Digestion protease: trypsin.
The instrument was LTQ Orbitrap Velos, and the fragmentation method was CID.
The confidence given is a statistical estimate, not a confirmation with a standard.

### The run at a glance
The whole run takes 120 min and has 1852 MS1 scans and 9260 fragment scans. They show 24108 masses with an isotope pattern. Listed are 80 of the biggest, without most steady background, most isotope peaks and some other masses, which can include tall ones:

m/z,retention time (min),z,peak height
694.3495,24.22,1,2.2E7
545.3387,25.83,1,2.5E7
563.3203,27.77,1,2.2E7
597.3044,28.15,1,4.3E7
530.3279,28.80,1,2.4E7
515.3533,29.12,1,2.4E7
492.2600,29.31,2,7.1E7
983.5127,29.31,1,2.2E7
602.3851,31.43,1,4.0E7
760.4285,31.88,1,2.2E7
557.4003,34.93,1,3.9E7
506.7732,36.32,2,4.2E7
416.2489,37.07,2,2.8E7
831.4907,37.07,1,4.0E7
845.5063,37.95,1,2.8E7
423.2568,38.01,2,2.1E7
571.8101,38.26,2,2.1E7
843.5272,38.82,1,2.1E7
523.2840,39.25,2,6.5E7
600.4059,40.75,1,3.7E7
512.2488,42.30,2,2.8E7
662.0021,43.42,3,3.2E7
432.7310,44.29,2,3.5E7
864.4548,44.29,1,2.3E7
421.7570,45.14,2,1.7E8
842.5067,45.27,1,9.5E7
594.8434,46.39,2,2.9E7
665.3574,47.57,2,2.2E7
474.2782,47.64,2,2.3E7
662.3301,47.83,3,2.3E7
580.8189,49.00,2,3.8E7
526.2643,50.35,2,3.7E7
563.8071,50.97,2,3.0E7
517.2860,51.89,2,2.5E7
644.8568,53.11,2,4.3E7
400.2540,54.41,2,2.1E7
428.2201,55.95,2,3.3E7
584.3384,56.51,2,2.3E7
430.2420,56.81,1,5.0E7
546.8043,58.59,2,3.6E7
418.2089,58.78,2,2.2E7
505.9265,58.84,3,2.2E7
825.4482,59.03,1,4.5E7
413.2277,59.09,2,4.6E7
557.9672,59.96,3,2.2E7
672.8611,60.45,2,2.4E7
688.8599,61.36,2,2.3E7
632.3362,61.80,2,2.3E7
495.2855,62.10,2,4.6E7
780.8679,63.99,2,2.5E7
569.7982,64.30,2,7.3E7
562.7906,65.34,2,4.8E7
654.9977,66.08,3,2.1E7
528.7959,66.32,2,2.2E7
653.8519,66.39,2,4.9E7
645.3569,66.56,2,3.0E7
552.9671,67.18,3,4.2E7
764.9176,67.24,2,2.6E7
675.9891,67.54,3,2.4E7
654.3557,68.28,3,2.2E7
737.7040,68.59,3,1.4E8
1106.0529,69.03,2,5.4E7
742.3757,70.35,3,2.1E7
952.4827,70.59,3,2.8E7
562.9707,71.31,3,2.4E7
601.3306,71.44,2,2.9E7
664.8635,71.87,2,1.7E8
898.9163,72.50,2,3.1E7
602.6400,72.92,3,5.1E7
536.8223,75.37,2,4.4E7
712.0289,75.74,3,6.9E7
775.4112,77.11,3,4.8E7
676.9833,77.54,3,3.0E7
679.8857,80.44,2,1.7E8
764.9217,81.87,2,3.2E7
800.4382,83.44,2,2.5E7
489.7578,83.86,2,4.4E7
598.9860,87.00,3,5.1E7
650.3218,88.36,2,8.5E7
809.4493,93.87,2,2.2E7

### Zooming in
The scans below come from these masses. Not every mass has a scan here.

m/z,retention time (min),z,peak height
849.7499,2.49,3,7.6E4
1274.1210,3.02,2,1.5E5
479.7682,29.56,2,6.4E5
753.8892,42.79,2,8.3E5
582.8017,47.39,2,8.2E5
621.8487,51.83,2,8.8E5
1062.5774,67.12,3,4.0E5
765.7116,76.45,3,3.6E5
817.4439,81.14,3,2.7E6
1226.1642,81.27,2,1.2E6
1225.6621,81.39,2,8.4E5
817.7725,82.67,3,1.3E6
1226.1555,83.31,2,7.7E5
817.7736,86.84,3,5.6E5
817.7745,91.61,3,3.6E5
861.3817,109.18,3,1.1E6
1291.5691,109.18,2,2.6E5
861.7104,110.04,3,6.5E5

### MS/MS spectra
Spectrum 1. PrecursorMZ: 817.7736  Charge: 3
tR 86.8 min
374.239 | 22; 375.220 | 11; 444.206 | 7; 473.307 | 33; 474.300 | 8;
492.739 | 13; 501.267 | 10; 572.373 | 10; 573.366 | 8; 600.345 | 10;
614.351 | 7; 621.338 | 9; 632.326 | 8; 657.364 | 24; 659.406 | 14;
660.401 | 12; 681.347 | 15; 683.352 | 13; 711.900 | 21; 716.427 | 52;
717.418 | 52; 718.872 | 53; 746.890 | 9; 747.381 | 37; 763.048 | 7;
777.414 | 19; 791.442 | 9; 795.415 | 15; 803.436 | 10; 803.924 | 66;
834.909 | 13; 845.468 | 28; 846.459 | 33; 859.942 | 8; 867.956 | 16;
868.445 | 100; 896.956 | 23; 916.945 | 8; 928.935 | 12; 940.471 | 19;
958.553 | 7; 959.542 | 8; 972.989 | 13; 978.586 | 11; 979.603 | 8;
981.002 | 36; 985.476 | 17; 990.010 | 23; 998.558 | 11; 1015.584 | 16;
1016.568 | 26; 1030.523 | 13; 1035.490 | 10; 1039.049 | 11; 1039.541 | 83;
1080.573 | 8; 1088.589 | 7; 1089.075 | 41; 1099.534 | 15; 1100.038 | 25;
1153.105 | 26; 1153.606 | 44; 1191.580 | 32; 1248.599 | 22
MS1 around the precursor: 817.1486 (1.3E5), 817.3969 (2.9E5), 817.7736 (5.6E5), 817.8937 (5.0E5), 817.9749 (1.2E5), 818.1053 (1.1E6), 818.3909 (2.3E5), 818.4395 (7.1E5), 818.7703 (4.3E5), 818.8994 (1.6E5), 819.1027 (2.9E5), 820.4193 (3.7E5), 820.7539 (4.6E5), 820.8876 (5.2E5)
Interpretation: ALEEPLRQ[+0.9840]IAQ[+0.9840]NAGLEGSVVVQK, probability 50%; ALEEPLRQIAQ[+0.9840]N[+0.9840]AGLEGSVVVQK, probability 25%; ALEEPLRQ[+0.9840]IAQN[+0.9840]AGLEGSVVVQK, probability 20%
Peak annotations, assuming the first: y3 +VQK 374.24, y4 +V 473.31, y5 +V 572.37, y6 +S 659.41, y7 +G 716.43, y8 +E 845.47, y9 +L 958.55, y10 +G 1015.58, b12++ 683.35, b13++ +A 718.87, b14++ +G 747.38, b15++ +L 803.92, b16++ +E 868.45, b17++ +G 896.96, b18++ +S 940.47, b19++ +V 990.01, b20++ +V 1039.54, b21++ +V 1089.08, b22++ +Q 1153.11, y10-NH3 998.56, b7-H2O 791.44, b15-NH3++ 795.42, b19-H2O++ 981.00, b22++ 13C 1153.61

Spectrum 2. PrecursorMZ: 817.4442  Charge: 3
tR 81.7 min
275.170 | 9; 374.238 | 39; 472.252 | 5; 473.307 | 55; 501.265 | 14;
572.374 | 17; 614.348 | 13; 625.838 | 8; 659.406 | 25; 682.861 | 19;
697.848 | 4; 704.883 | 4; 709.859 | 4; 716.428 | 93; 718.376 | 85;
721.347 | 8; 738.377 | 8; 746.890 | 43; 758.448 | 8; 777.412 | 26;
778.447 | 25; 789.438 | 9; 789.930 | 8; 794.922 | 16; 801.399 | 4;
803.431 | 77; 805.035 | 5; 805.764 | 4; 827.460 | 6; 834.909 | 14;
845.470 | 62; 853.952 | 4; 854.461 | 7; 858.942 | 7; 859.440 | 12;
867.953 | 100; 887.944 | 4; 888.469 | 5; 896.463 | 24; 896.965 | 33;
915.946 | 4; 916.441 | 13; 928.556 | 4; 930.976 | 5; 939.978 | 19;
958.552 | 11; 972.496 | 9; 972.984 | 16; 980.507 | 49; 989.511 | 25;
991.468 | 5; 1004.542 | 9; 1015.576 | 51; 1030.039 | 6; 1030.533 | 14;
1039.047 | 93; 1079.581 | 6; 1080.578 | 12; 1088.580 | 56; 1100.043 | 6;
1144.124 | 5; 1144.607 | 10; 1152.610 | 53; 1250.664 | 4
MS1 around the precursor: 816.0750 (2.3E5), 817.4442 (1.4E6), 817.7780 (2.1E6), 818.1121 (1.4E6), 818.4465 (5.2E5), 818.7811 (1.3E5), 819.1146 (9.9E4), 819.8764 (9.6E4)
Interpretation: ALEEPLRQIAQ[+0.9840]NAGLEGSVVVQK, probability 60%; ALEEPLRQ[+0.9840]IAQNAGLEGSVVVQK, probability 35%
Peak annotations, assuming the first: y2 +QK 275.17, y3 +V 374.24, y4 +V 473.31, y5 +V 572.37, y6 +S 659.41, y7 +G 716.43, y8 +E 845.47, y9 +L 958.55, y10 +G 1015.58, b11 1250.66, b11++ 625.84, b12++ +N 682.86, b13++ +A 718.38, b14++ +G 746.89, b15++ +L 803.43, b16++ +E 867.95, b17++ +G 896.46, b18++ +S 939.98, b19++ +V 989.51, b20++ +V 1039.05, b21++ +V 1088.58, b22++ +Q 1152.61, y8-H2O 827.46, b13-NH3++ 709.86, b14-NH3++ 738.38, b15-NH3++ 794.92, b16-H2O++ 858.94, b16-NH3++ 859.44, b17-NH3++ 887.94, b18-H2O++ 930.98, b19-H2O++ 980.51, b20-H2O++ 1030.04, b20-NH3++ 1030.53, b21-H2O++ 1079.58, b17++ 13C 896.97

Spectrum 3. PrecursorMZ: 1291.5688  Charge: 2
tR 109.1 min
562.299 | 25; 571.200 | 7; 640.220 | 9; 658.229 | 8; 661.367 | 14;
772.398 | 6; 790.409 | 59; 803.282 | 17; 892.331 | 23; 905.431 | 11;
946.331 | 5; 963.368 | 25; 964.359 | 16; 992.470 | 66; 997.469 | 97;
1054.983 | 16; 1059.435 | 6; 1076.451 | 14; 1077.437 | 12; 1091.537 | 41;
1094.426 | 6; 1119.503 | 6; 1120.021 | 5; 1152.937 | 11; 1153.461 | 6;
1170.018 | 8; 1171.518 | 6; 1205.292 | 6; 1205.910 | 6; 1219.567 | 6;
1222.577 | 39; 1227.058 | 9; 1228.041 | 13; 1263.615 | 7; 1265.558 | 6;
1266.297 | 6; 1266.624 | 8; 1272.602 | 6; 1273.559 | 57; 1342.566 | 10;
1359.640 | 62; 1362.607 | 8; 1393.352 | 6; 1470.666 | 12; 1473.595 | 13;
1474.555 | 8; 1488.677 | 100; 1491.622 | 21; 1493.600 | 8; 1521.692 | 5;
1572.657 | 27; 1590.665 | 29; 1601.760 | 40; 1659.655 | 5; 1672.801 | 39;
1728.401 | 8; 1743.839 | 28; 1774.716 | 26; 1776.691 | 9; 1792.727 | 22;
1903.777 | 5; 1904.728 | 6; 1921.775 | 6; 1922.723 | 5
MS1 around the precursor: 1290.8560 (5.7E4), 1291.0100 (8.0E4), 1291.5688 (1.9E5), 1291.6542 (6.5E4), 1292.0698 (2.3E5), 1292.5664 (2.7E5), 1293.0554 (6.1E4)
Interpretation: ENTEDSYAAIEHMVSDEVAQCLK, probability 99%
Peak annotations: y5 562.30, y6 +V 661.37, y7 +E 790.41, y8 +D 905.43, y9 +S 992.47, y10 +V 1091.54, y11 +M 1222.58, y12 +H 1359.64, y13 +E 1488.68, y14 +I 1601.76, y15 +A 1672.80, y16 +A 1743.84, y18++ +SY 997.47, y19++ +D 1054.98, y20++ +E 1119.50, y21++ +T 1170.02, y22++ +N 1227.06, b14 1590.67, b16 +SD 1792.73, b17 +E 1921.78, y7-H2O 772.40, y13-H2O 1470.67, b5-H2O 571.20, b6-H2O 658.23, b8-H2O 892.33, b9-H2O 963.37, b9-NH3 964.36, b10-H2O 1076.45, b10-NH3 1077.44, b13-H2O 1473.60, b14-H2O 1572.66, b16-H2O 1774.72, b17-H2O 1903.78, b17-NH3 1904.73, b21-NH3++ 1153.46

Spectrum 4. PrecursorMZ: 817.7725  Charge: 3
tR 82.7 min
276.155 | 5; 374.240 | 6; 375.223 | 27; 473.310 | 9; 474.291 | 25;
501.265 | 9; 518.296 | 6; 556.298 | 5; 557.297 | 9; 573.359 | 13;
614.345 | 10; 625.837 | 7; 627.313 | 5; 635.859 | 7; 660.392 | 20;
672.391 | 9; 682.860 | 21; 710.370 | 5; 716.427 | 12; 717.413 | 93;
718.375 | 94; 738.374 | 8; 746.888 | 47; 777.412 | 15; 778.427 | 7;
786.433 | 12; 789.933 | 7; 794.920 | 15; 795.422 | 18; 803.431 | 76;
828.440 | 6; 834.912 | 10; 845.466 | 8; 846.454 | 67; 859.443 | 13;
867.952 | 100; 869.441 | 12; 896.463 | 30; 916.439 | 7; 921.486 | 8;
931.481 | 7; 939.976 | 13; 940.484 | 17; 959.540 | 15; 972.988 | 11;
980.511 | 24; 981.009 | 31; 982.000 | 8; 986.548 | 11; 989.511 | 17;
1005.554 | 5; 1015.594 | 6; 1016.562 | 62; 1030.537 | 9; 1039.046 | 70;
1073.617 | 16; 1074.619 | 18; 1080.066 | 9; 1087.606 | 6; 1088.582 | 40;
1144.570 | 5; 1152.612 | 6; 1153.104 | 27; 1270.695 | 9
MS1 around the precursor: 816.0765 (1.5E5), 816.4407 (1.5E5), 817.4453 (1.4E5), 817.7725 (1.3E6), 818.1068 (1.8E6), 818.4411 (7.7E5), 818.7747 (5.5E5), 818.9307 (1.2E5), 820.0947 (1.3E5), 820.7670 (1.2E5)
Interpretation: ALEEPLRQIAQ[+0.9840]NAGLEGSVVVQ[+0.9840]K, probability 50%; ALEEPLRQ[+0.9840]IAQNAGLEGSVVVQ[+0.9840]K, probability 40%
Peak annotations, assuming the first: y2 +Q[+0.9840]K 276.16, y3 +V 375.22, y4 +V 474.29, y5 +V 573.36, y6 +S 660.39, y7 +G 717.41, y8 +E 846.45, y9 +L 959.54, y10 +G 1016.56, y11 +A 1087.61, b11++ 625.84, b12++ +N 682.86, b13++ +A 718.38, b14++ +G 746.89, b15++ +L 803.43, b16++ +E 867.95, b17++ +G 896.46, b18++ +S 939.98, b19++ +V 989.51, b20++ +V 1039.05, b21++ +V 1088.58, b22++ +Q[+0.9840] 1153.10, y8-H2O 828.44, b14-NH3++ 738.37, b15-NH3++ 794.92, b16-NH3++ 859.44, b19-H2O++ 980.51, b20-NH3++ 1030.54, b21-NH3++ 1080.07, b15-NH3++ 13C 795.42, b18++ 13C 940.48, b19-H2O++ 13C 981.01

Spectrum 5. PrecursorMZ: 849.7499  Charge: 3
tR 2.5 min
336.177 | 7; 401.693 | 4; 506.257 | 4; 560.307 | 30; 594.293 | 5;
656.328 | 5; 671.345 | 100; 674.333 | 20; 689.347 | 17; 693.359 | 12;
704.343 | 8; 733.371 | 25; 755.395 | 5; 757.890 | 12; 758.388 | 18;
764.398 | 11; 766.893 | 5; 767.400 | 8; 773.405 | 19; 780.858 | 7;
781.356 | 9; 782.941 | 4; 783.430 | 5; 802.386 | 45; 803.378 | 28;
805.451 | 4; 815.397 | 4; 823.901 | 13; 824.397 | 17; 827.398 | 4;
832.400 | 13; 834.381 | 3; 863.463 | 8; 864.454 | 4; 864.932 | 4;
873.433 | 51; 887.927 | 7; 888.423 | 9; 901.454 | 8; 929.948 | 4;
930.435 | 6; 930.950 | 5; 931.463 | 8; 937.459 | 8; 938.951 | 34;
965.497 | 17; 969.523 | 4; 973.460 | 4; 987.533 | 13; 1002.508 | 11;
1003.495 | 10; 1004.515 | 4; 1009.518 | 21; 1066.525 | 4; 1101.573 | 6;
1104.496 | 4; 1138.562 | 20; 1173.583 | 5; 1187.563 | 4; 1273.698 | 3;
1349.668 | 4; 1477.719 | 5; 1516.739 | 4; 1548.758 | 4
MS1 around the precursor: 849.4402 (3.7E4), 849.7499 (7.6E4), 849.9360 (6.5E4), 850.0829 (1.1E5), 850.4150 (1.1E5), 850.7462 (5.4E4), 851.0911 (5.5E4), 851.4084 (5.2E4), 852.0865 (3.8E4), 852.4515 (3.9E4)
Interpretation: TTDVTGVVTLNEGVEMVMPGDNIR, probability 90%
Peak annotations: y6 671.35, y6++ 336.18, y7 +M 802.39, y7++ 401.69, y8 +V 901.45, y14++ 780.86, y16++ +TL 887.93, y17++ +V 937.46, b7 674.33, b8 +V 773.41, b10 +TL 987.53, b11 +N 1101.57, b7-H2O 656.33, b8-H2O 755.40, b10-H2O 969.52, y14++ 13C 781.36, y16++ 13C 888.42

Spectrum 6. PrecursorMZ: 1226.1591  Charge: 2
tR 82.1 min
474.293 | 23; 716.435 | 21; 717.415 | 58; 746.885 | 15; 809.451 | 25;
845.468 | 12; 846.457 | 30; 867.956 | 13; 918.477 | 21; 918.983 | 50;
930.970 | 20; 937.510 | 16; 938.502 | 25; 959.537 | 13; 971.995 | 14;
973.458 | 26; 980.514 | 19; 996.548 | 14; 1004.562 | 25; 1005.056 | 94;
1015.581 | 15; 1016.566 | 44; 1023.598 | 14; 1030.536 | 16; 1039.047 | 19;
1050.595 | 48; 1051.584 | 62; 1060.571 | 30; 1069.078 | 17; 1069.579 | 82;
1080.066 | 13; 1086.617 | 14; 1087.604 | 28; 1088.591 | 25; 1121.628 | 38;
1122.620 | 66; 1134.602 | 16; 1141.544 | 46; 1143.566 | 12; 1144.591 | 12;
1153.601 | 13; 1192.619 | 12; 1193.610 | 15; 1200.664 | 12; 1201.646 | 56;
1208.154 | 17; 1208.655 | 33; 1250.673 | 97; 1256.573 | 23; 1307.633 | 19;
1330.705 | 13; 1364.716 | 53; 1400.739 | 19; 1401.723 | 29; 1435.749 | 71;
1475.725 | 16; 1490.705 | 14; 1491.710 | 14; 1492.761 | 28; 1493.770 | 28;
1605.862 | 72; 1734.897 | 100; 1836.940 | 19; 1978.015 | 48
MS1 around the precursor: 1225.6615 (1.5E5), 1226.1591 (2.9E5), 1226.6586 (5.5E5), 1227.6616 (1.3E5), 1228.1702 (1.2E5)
Interpretation: ALEEPLRQIAQ[+0.9840]NAGLEGSVVVQ[+0.9840]K, probability 95%
Peak annotations: y4 474.29, y7 +GSV 717.42, y8 +E 846.46, y9 +L 959.54, y10 +G 1016.57, y11 +A 1087.60, y12 +N 1201.65, y13 +Q[+0.9840] 1330.71, y14 +A 1401.72, y19++ 1005.06, y20++ +E 1069.58, b7 809.45, b8 +Q 937.51, b9 +I 1050.60, b10 +A 1121.63, b11 +Q[+0.9840] 1250.67, b12 +N 1364.72, b13 +A 1435.75, b14 +G 1492.76, b14++ 746.89, b15 +L 1605.86, b16 +E 1734.90, b16++ 867.96, b19 +GSV 1978.02, b20++ +V 1039.05, b21++ +V 1088.59, y19-NH3++ 996.55, y20-H2O++ 1060.57, b18-H2O++ 930.97, b19-H2O++ 980.51, b20-NH3++ 1030.54, b21-NH3++ 1080.07, b22-NH3++ 1144.59, b14 13C 1493.77

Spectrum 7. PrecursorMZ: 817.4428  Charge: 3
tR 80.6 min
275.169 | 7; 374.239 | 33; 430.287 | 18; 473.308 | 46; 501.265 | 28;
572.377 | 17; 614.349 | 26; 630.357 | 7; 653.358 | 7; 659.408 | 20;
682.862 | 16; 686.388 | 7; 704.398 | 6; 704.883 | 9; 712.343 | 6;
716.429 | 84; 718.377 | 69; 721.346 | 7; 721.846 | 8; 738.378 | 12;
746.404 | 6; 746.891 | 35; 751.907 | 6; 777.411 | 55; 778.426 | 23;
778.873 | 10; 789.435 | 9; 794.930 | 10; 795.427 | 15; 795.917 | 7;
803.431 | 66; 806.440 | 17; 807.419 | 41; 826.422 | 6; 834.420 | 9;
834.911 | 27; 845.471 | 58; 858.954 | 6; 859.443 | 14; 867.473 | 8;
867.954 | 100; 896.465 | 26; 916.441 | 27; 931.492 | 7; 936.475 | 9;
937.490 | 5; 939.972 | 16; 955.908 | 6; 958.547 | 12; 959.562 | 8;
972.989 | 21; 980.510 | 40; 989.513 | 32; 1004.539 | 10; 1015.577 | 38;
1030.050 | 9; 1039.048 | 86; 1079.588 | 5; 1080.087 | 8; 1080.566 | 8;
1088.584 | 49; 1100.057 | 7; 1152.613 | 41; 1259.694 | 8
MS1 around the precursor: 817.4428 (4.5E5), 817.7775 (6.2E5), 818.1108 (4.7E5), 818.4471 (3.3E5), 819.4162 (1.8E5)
Interpretation: ALEEPLRQIAQ[+0.9840]NAGLEGSVVVQK, probability 45%; ALEEPLRQ[+0.9840]IAQNAGLEGSVVVQK, probability 35%; ALEEPLRQIAQN[+0.9840]AGLEGSVVVQK, probability 15%
Peak annotations, assuming the first: y2 +QK 275.17, y3 +V 374.24, y4 +V 473.31, y5 +V 572.38, y6 +S 659.41, y7 +G 716.43, y8 +E 845.47, y9 +L 958.55, y10 +G 1015.58, b12++ 682.86, b13++ +A 718.38, b14++ +G 746.89, b15++ +L 803.43, b16++ +E 867.95, b17++ +G 896.47, b18++ +S 939.97, b19++ +V 989.51, b20++ +V 1039.05, b21++ +V 1088.58, b22++ +Q 1152.61, b14-NH3++ 738.38, b16-H2O++ 858.95, b16-NH3++ 859.44, b19-H2O++ 980.51, b20-H2O++ 1030.05

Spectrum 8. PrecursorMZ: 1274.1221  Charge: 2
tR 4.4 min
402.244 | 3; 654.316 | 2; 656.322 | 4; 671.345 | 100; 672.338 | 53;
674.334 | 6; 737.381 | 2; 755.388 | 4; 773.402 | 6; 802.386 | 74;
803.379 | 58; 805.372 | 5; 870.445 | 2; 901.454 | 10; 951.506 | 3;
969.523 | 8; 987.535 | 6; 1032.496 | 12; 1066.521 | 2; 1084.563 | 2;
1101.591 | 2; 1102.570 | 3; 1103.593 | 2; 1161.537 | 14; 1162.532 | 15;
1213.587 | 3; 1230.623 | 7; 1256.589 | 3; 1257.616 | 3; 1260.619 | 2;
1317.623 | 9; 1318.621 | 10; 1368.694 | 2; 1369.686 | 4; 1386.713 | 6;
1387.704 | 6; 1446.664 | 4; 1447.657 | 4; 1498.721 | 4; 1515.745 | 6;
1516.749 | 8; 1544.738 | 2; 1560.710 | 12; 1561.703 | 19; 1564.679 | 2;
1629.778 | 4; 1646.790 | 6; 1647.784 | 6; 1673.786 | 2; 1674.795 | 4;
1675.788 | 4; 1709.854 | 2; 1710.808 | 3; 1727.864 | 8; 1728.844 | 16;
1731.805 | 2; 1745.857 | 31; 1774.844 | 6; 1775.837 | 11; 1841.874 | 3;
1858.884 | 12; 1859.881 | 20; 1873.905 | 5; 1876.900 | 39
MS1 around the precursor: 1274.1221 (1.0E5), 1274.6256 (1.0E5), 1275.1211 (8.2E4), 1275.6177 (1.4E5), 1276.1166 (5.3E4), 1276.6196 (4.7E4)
Same neutral mass as scan 5, in a different charge state, but 2 min later. The peaks in common include that scan's b7, b8, b10, y6, y7 and y8.
Interpretation: TTDVTGVVTLNEGVEMVMPGDNIR, probability 99%
Peak annotations: y3 +NIR 402.24, y6 +PGD 671.35, y7 +M 802.39, y8 +V 901.45, y9 +M 1032.50, y10 +E 1161.54, y11 +V 1260.62, y12 +G 1317.62, y13 +E 1446.66, y14 +N 1560.71, y15 +L 1673.79, y16 +T 1774.84, y17 +V 1873.91, b7 674.33, b8 +V 773.40, b10 +TL 987.54, b12 +NE 1230.62, b14 +GV 1386.71, b15 +E 1515.75, b16 +M 1646.79, b17 +V 1745.86, b18 +M 1876.90, y6-NH3 654.32, b7-H2O 656.32, b8-H2O 755.39, b10-H2O 969.52, b12-NH3 1213.59, b14-H2O 1368.69, b14-NH3 1369.69, b15-NH3 1498.72, b16-NH3 1629.78, b17-H2O 1727.86, b17-NH3 1728.84, b18-H2O 1858.88, b18-NH3 1859.88, y10 13C 1162.53, y12 13C 1318.62, y13 13C 1447.66, b15 13C 1516.75, y14 13C 1561.70, b16 13C 1647.78, y15 13C 1674.80, y15 13C2 1675.79, y16 13C 1775.84

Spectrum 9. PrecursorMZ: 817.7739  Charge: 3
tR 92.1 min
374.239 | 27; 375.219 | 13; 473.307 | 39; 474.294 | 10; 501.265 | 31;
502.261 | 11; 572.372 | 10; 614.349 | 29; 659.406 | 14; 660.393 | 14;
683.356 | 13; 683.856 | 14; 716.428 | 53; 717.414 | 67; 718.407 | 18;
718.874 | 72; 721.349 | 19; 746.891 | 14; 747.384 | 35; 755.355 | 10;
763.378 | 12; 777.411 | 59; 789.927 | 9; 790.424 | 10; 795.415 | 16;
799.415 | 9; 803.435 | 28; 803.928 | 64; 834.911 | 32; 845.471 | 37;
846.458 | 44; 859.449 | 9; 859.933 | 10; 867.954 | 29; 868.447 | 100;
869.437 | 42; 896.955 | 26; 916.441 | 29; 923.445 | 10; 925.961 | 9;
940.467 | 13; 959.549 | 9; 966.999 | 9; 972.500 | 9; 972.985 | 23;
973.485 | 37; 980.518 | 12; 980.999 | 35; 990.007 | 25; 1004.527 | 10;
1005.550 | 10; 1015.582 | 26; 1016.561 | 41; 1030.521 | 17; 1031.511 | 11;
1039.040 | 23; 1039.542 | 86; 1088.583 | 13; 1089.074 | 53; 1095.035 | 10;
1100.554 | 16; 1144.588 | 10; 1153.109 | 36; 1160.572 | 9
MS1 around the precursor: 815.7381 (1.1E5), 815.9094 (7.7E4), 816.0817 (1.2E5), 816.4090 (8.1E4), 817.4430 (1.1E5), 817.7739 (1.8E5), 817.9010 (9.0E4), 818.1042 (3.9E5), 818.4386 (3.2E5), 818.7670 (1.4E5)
Interpretation: ALEEPLRQ[+0.9840]IAQ[+0.9840]NAGLEGSVVVQK, probability 50%; ALEEPLRQIAQ[+0.9840]N[+0.9840]AGLEGSVVVQK, probability 20%; ALEEPLRQ[+0.9840]IAQN[+0.9840]AGLEGSVVVQK, probability 15%
Peak annotations, assuming the first: y3 +VQK 374.24, y4 +V 473.31, y5 +V 572.37, y6 +S 659.41, y7 +G 716.43, y8 +E 845.47, y10 +GL 1015.58, b12++ 683.36, b13++ +A 718.87, b14++ +G 747.38, b15++ +L 803.93, b16++ +E 868.45, b17++ +G 896.96, b18++ +S 940.47, b19++ +V 990.01, b20++ +V 1039.54, b21++ +V 1089.07, b22++ +Q 1153.11, b15-NH3++ 795.42, b16-H2O++ 859.45, b16-NH3++ 859.93, b19-H2O++ 981.00, b22-NH3++ 1144.59, b12++ 13C 683.86

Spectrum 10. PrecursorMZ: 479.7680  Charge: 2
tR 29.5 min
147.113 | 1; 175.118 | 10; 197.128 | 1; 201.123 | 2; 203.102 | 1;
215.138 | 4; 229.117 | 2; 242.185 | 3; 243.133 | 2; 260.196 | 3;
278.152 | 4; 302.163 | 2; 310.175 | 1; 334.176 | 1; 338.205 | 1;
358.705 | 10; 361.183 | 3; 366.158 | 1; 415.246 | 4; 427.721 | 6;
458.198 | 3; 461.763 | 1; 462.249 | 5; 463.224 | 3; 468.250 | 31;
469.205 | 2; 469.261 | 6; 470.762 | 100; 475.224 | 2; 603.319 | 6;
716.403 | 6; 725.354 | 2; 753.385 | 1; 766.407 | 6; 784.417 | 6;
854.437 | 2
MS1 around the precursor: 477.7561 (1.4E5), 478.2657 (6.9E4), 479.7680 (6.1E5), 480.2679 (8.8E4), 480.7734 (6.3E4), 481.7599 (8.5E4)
Interpretation: EILKNADR, probability 95%
Peak annotations: y1 +R 175.12, y3 +AD 361.18, y4 +N 475.22, y5 +K 603.32, y5++ 302.16, y6 +L 716.40, y6++ 358.71, y7++ +I 415.25, b2 +EI 243.13, b7 784.42, y4-NH3 458.20, b3-H2O 338.21, b7-H2O 766.41, a2 215.14, parent-H2O++ 470.76, internal-LK 242.19

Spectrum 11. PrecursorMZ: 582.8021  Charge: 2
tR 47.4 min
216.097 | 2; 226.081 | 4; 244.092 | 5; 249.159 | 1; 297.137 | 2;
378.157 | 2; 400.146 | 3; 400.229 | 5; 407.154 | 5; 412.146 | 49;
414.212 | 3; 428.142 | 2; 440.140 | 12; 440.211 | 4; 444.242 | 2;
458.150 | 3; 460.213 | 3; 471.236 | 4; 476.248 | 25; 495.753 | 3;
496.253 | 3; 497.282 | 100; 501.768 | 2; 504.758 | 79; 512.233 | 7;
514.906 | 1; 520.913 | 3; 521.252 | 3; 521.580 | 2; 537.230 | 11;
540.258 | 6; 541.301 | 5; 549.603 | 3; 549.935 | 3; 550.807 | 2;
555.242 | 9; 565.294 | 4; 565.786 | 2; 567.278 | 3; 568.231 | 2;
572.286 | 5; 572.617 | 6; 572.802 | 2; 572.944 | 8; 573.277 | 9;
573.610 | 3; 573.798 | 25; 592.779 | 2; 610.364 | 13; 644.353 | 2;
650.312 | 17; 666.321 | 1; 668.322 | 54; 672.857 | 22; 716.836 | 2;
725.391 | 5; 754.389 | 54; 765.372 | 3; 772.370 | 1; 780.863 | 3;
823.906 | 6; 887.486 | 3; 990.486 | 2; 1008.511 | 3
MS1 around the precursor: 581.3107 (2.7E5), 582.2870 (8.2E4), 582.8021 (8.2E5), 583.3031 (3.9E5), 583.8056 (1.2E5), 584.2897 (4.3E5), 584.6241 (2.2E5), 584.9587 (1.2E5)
Interpretation: GVGPEDLPPGAR, probability 99%
Peak annotations: y4 400.23, y5 +P 497.28, y6 +L 610.36, y7 +D 725.39, y9++ +PE 476.25, y10 +G 1008.51, y10++ 504.76, b5 440.21, b6 +D 555.24, b7 +L 668.32, b8 +P 765.37, b11 +PGA 990.49, y10-H2O++ 495.75, b6-H2O 537.23, b7-H2O 650.31, parent-H2O++ 573.80, y10-H2O++ 13C 496.25

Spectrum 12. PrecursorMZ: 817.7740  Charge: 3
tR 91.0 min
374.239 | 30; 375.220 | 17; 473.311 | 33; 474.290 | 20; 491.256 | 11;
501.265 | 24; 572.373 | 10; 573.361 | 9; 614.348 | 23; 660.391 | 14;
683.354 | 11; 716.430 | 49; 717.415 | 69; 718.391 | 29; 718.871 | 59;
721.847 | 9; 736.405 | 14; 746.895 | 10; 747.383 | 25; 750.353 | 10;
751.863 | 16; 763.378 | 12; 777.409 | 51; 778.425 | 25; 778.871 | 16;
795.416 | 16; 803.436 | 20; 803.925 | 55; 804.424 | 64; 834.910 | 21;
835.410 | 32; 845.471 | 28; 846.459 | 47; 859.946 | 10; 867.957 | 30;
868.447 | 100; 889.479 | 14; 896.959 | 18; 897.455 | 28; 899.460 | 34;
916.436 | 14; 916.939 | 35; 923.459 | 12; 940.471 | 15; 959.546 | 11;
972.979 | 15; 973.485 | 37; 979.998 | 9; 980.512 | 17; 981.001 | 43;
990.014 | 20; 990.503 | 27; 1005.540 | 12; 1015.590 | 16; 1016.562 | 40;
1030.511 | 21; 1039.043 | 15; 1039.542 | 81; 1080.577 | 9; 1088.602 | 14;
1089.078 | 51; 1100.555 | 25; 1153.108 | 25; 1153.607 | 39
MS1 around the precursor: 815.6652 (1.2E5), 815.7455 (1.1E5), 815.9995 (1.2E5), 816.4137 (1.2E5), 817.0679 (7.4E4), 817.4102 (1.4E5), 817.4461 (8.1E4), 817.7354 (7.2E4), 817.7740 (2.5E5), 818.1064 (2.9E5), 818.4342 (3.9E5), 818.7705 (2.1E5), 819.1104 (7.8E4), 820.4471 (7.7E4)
Interpretation: ALEEPLRQ[+0.9840]IAQ[+0.9840]NAGLEGSVVVQK, probability 30%; ALEEPLRQIAQ[+0.9840]N[+0.9840]AGLEGSVVVQK, probability 15%; ALEEPLRQIAQ[+0.9840]NAGLEGSVVVQ[+0.9840]K, probability 10%; ALEEPLRQ[+0.9840]IAQN[+0.9840]AGLEGSVVVQK, probability 10%
Peak annotations, assuming the first: y3 +VQK 374.24, y4 +V 473.31, y5 +V 572.37, y7 +GS 716.43, y8 +E 845.47, y10 +GL 1015.59, b12++ 683.35, b13++ +A 718.87, b14++ +G 747.38, b15++ +L 803.93, b16++ +E 868.45, b17++ +G 896.96, b18++ +S 940.47, b19++ +V 990.01, b20++ +V 1039.54, b21++ +V 1089.08, b22++ +Q 1153.11, b15-NH3++ 795.42, b16-NH3++ 859.95, b19-H2O++ 981.00, b21-NH3++ 1080.58, b15++ 13C 804.42, b17++ 13C 897.46, b22++ 13C 1153.61

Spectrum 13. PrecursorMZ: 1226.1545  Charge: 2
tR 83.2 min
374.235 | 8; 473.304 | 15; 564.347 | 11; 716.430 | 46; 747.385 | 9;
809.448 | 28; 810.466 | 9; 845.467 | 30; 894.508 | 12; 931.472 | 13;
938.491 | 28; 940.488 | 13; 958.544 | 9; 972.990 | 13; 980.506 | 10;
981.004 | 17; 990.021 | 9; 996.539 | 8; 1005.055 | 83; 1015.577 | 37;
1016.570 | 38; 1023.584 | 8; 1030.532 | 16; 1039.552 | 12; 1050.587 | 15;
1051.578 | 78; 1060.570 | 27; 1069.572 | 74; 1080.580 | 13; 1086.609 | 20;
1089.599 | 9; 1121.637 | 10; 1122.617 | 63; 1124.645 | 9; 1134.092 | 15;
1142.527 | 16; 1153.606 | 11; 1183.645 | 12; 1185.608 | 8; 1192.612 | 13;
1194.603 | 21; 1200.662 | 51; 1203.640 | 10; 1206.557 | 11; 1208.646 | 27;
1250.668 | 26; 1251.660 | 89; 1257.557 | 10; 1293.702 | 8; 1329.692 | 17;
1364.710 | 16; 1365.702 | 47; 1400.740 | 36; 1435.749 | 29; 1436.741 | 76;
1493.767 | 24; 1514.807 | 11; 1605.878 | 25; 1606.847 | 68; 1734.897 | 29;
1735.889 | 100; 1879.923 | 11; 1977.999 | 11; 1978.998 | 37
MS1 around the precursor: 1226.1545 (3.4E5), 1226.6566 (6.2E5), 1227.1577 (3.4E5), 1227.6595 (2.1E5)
The same precursor as scan 6. A modification may sit on another residue here, which would move the fragments between the two sites. Recurring here: that scan's b7, y19++ and y20++.
Interpretation: ALEEPLRQ[+0.9840]IAQ[+0.9840]NAGLEGSVVVQK, probability 98%
Peak annotations: y3 +VQK 374.24, y4 +V 473.30, y7 +GSV 716.43, y8 +E 845.47, y9 +L 958.54, y10 +G 1015.58, y11 +A 1086.61, y12 +N 1200.66, y13 +Q[+0.9840] 1329.69, y14 +A 1400.74, y19++ 1005.06, y20++ +E 1069.57, y21++ +E 1134.09, b7 809.45, b8 +Q[+0.9840] 938.49, b9 +I 1051.58, b10 +A 1122.62, b11 +Q[+0.9840] 1251.66, b12 +N 1365.70, b13 +A 1436.74, b14 +G 1493.77, b14++ 747.39, b15 +L 1606.85, b16 +E 1735.89, b18 +GS 1879.92, b18++ 940.49, b19 +V 1979.00, b19++ 990.02, b20++ +V 1039.55, y12-NH3 1183.65, y19-NH3++ 996.54, y20-H2O++ 1060.57, b18-H2O++ 931.47, b19-H2O++ 981.00, b20-H2O++ 1030.53, b21-NH3++ 1080.58, a9 1023.58

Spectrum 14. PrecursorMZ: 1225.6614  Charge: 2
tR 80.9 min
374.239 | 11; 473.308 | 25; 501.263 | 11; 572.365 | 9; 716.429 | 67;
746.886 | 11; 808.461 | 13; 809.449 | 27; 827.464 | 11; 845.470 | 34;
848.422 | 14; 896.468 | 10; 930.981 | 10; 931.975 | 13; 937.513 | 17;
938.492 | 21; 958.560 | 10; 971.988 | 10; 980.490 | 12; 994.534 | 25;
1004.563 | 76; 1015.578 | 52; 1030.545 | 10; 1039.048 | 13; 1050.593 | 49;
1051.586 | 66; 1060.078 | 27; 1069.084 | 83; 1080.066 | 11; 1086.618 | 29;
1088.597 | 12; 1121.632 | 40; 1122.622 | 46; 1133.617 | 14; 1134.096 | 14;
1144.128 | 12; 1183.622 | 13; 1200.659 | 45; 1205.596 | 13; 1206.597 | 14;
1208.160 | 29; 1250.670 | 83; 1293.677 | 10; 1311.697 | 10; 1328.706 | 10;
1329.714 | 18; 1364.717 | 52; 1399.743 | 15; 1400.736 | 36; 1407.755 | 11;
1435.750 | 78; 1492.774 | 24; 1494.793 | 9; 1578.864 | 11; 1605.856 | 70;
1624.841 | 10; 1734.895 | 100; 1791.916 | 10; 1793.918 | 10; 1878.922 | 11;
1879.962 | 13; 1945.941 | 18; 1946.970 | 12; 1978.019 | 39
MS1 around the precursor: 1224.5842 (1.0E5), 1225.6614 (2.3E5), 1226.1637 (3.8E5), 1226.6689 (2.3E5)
Compared with scan 13, the neutral mass is about 0.99 Da lighter. The peaks in common include that scan's y7, y8, y9, y10, y11, y12, y13 and y14. Shifted by that mass: scan 13's b8 to 937.51, b9 to 1050.59, b10 to 1121.63, b11 to 1250.67, b12 to 1364.72.
Interpretation: ALEEPLRQIAQ[+0.9840]NAGLEGSVVVQK, probability 95%
Peak annotations: y3 +VQK 374.24, y4 +V 473.31, y7 +GSV 716.43, y8 +E 845.47, y9 +L 958.56, y10 +G 1015.58, y11 +A 1086.62, y12 +N 1200.66, y13 +Q[+0.9840] 1329.71, y14 +A 1400.74, y19++ 1004.56, y20++ +E 1069.08, b7 809.45, b8 +Q 937.51, b9 +I 1050.59, b10 +A 1121.63, b11 +Q[+0.9840] 1250.67, b12 +N 1364.72, b13 +A 1435.75, b14 +G 1492.77, b14++ 746.89, b15 +L 1605.86, b16 +E 1734.90, b17 +G 1791.92, b17++ 896.47, b19 +SV 1978.02, b20++ +V 1039.05, y8-H2O 827.46, y12-NH3 1183.62, y13-H2O 1311.70, y16-NH3 1624.84, y20-H2O++ 1060.08, b18-H2O++ 930.98, b20-NH3++ 1030.55, b21-NH3++ 1080.07, a13 1407.76

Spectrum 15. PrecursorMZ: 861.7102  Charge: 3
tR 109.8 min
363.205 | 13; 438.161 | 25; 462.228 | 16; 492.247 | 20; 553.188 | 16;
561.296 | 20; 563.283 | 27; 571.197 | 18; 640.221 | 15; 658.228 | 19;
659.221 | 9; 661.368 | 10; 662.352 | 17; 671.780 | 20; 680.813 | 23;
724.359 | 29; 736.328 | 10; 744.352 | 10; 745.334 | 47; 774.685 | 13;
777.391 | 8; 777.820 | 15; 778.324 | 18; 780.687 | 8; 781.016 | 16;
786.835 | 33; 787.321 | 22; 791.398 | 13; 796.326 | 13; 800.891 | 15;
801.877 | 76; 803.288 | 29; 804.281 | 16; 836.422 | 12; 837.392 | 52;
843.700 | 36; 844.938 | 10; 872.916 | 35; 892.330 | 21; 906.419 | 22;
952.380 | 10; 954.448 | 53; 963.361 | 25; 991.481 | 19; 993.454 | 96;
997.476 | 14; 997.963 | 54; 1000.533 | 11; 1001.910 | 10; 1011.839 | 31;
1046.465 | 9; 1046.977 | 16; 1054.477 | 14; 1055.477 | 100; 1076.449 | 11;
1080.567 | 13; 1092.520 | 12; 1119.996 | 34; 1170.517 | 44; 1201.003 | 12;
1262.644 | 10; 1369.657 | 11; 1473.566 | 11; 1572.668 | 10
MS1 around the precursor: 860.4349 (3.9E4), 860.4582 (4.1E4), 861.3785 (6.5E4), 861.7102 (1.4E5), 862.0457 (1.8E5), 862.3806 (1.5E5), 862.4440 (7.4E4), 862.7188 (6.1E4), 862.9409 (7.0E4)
Against scan 3, this peptide measures about 0.99 Da heavier. Moved by the same mass: that scan's y5 to 563.28, y6 to 662.35, y7 to 791.40, y8 to 906.42, y9 to 993.45.
Interpretation: ENTEDSYAAIEHMVSDEVAQ[+0.9840]CLK, probability 99%
Peak annotations: y3 +CLK 363.21, y4 +Q[+0.9840] 492.25, y5 +A 563.28, y6 +V 662.35, y7 +E 791.40, y8 +D 906.42, y9 +S 993.45, y10 +V 1092.52, y12++ +HM 680.81, y13++ +E 745.33, y14++ +I 801.88, y15++ +A 837.39, y16++ +A 872.92, y17++ +Y 954.45, y18++ +S 997.96, y19++ +D 1055.48, y20++ +E 1120.00, y21++ +T 1170.52, y21+++ 780.69, y13-H2O++ 736.33, y19-H2O++ 1046.47, b5-H2O 571.20, b6-H2O 658.23, b8-H2O 892.33, b9-H2O 963.36, b10-H2O 1076.45, b12-H2O++ 671.78, b14-H2O 1572.67, b14-H2O++ 786.84, b14-NH3++ 787.32, b17-H2O++ 952.38, b18-H2O++ 1001.91, y21+++ 13C 781.02

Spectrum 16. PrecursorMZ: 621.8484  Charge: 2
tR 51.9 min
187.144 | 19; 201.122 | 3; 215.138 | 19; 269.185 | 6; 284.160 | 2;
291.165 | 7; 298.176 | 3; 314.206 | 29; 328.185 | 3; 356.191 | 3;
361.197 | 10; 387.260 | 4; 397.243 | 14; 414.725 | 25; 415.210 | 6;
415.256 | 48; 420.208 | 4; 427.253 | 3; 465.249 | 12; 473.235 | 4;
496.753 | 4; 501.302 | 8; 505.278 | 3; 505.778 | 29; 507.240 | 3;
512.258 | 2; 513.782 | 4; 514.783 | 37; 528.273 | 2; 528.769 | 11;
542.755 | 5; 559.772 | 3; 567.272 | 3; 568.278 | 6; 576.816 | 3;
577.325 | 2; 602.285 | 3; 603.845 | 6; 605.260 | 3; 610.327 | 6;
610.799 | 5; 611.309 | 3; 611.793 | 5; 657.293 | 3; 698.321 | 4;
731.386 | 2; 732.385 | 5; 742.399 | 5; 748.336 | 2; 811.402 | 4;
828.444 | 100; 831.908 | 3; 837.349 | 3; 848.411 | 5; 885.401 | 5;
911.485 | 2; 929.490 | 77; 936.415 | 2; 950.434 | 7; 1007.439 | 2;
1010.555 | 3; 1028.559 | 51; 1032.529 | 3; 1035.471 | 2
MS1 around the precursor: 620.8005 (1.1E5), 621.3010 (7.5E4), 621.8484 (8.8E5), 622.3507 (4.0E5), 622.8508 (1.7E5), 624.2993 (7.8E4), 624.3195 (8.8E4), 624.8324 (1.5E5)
Interpretation: TLVTPTQ[+0.9840]PLGSK, probability 98%
Peak annotations: y3 +GSK 291.17, y5 +PL 501.30, y7 +TQ[+0.9840] 731.39, y8 +P 828.44, y8++ 414.73, y9 +T 929.49, y9++ 465.25, y10 +V 1028.56, y10++ 514.78, b2 +TL 215.14, b3 +V 314.21, b4 +T 415.26, b7 +PTQ[+0.9840] 742.40, y9-H2O 911.49, y10-H2O 1010.56, y10-H2O++ 505.78, b4-H2O 397.24, a2 187.14, a4 387.26, internal-VT 201.12, internal-VTP 298.18

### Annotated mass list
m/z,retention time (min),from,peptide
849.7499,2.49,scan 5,TTDVTGVVTLNEGVEMVMPGDNIR
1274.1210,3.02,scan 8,TTDVTGVVTLNEGVEMVMPGDNIR
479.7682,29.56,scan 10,EILKNADR
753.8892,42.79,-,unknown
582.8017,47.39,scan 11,GVGPEDLPPGAR
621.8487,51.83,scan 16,TLVTPTQ[+0.9840]PLGSK
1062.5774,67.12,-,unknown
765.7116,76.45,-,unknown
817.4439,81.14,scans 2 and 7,ALEEPLRQIAQ[+0.9840]NAGLEGSVVVQK (site uncertain)
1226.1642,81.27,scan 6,ALEEPLRQIAQ[+0.9840]NAGLEGSVVVQ[+0.9840]K
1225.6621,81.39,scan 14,ALEEPLRQIAQ[+0.9840]NAGLEGSVVVQK
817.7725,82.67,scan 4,ALEEPLRQIAQ[+0.9840]NAGLEGSVVVQ[+0.9840]K (site uncertain)
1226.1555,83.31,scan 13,ALEEPLRQ[+0.9840]IAQ[+0.9840]NAGLEGSVVVQK
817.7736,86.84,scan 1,ALEEPLRQ[+0.9840]IAQ[+0.9840]NAGLEGSVVVQK (site uncertain)
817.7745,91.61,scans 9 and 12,ALEEPLRQ[+0.9840]IAQ[+0.9840]NAGLEGSVVVQK (site uncertain)
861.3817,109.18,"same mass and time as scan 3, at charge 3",ENTEDSYAAIEHMVSDEVAQCLK
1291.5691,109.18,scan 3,ENTEDSYAAIEHMVSDEVAQCLK
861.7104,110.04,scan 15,ENTEDSYAAIEHMVSDEVAQ[+0.9840]CLK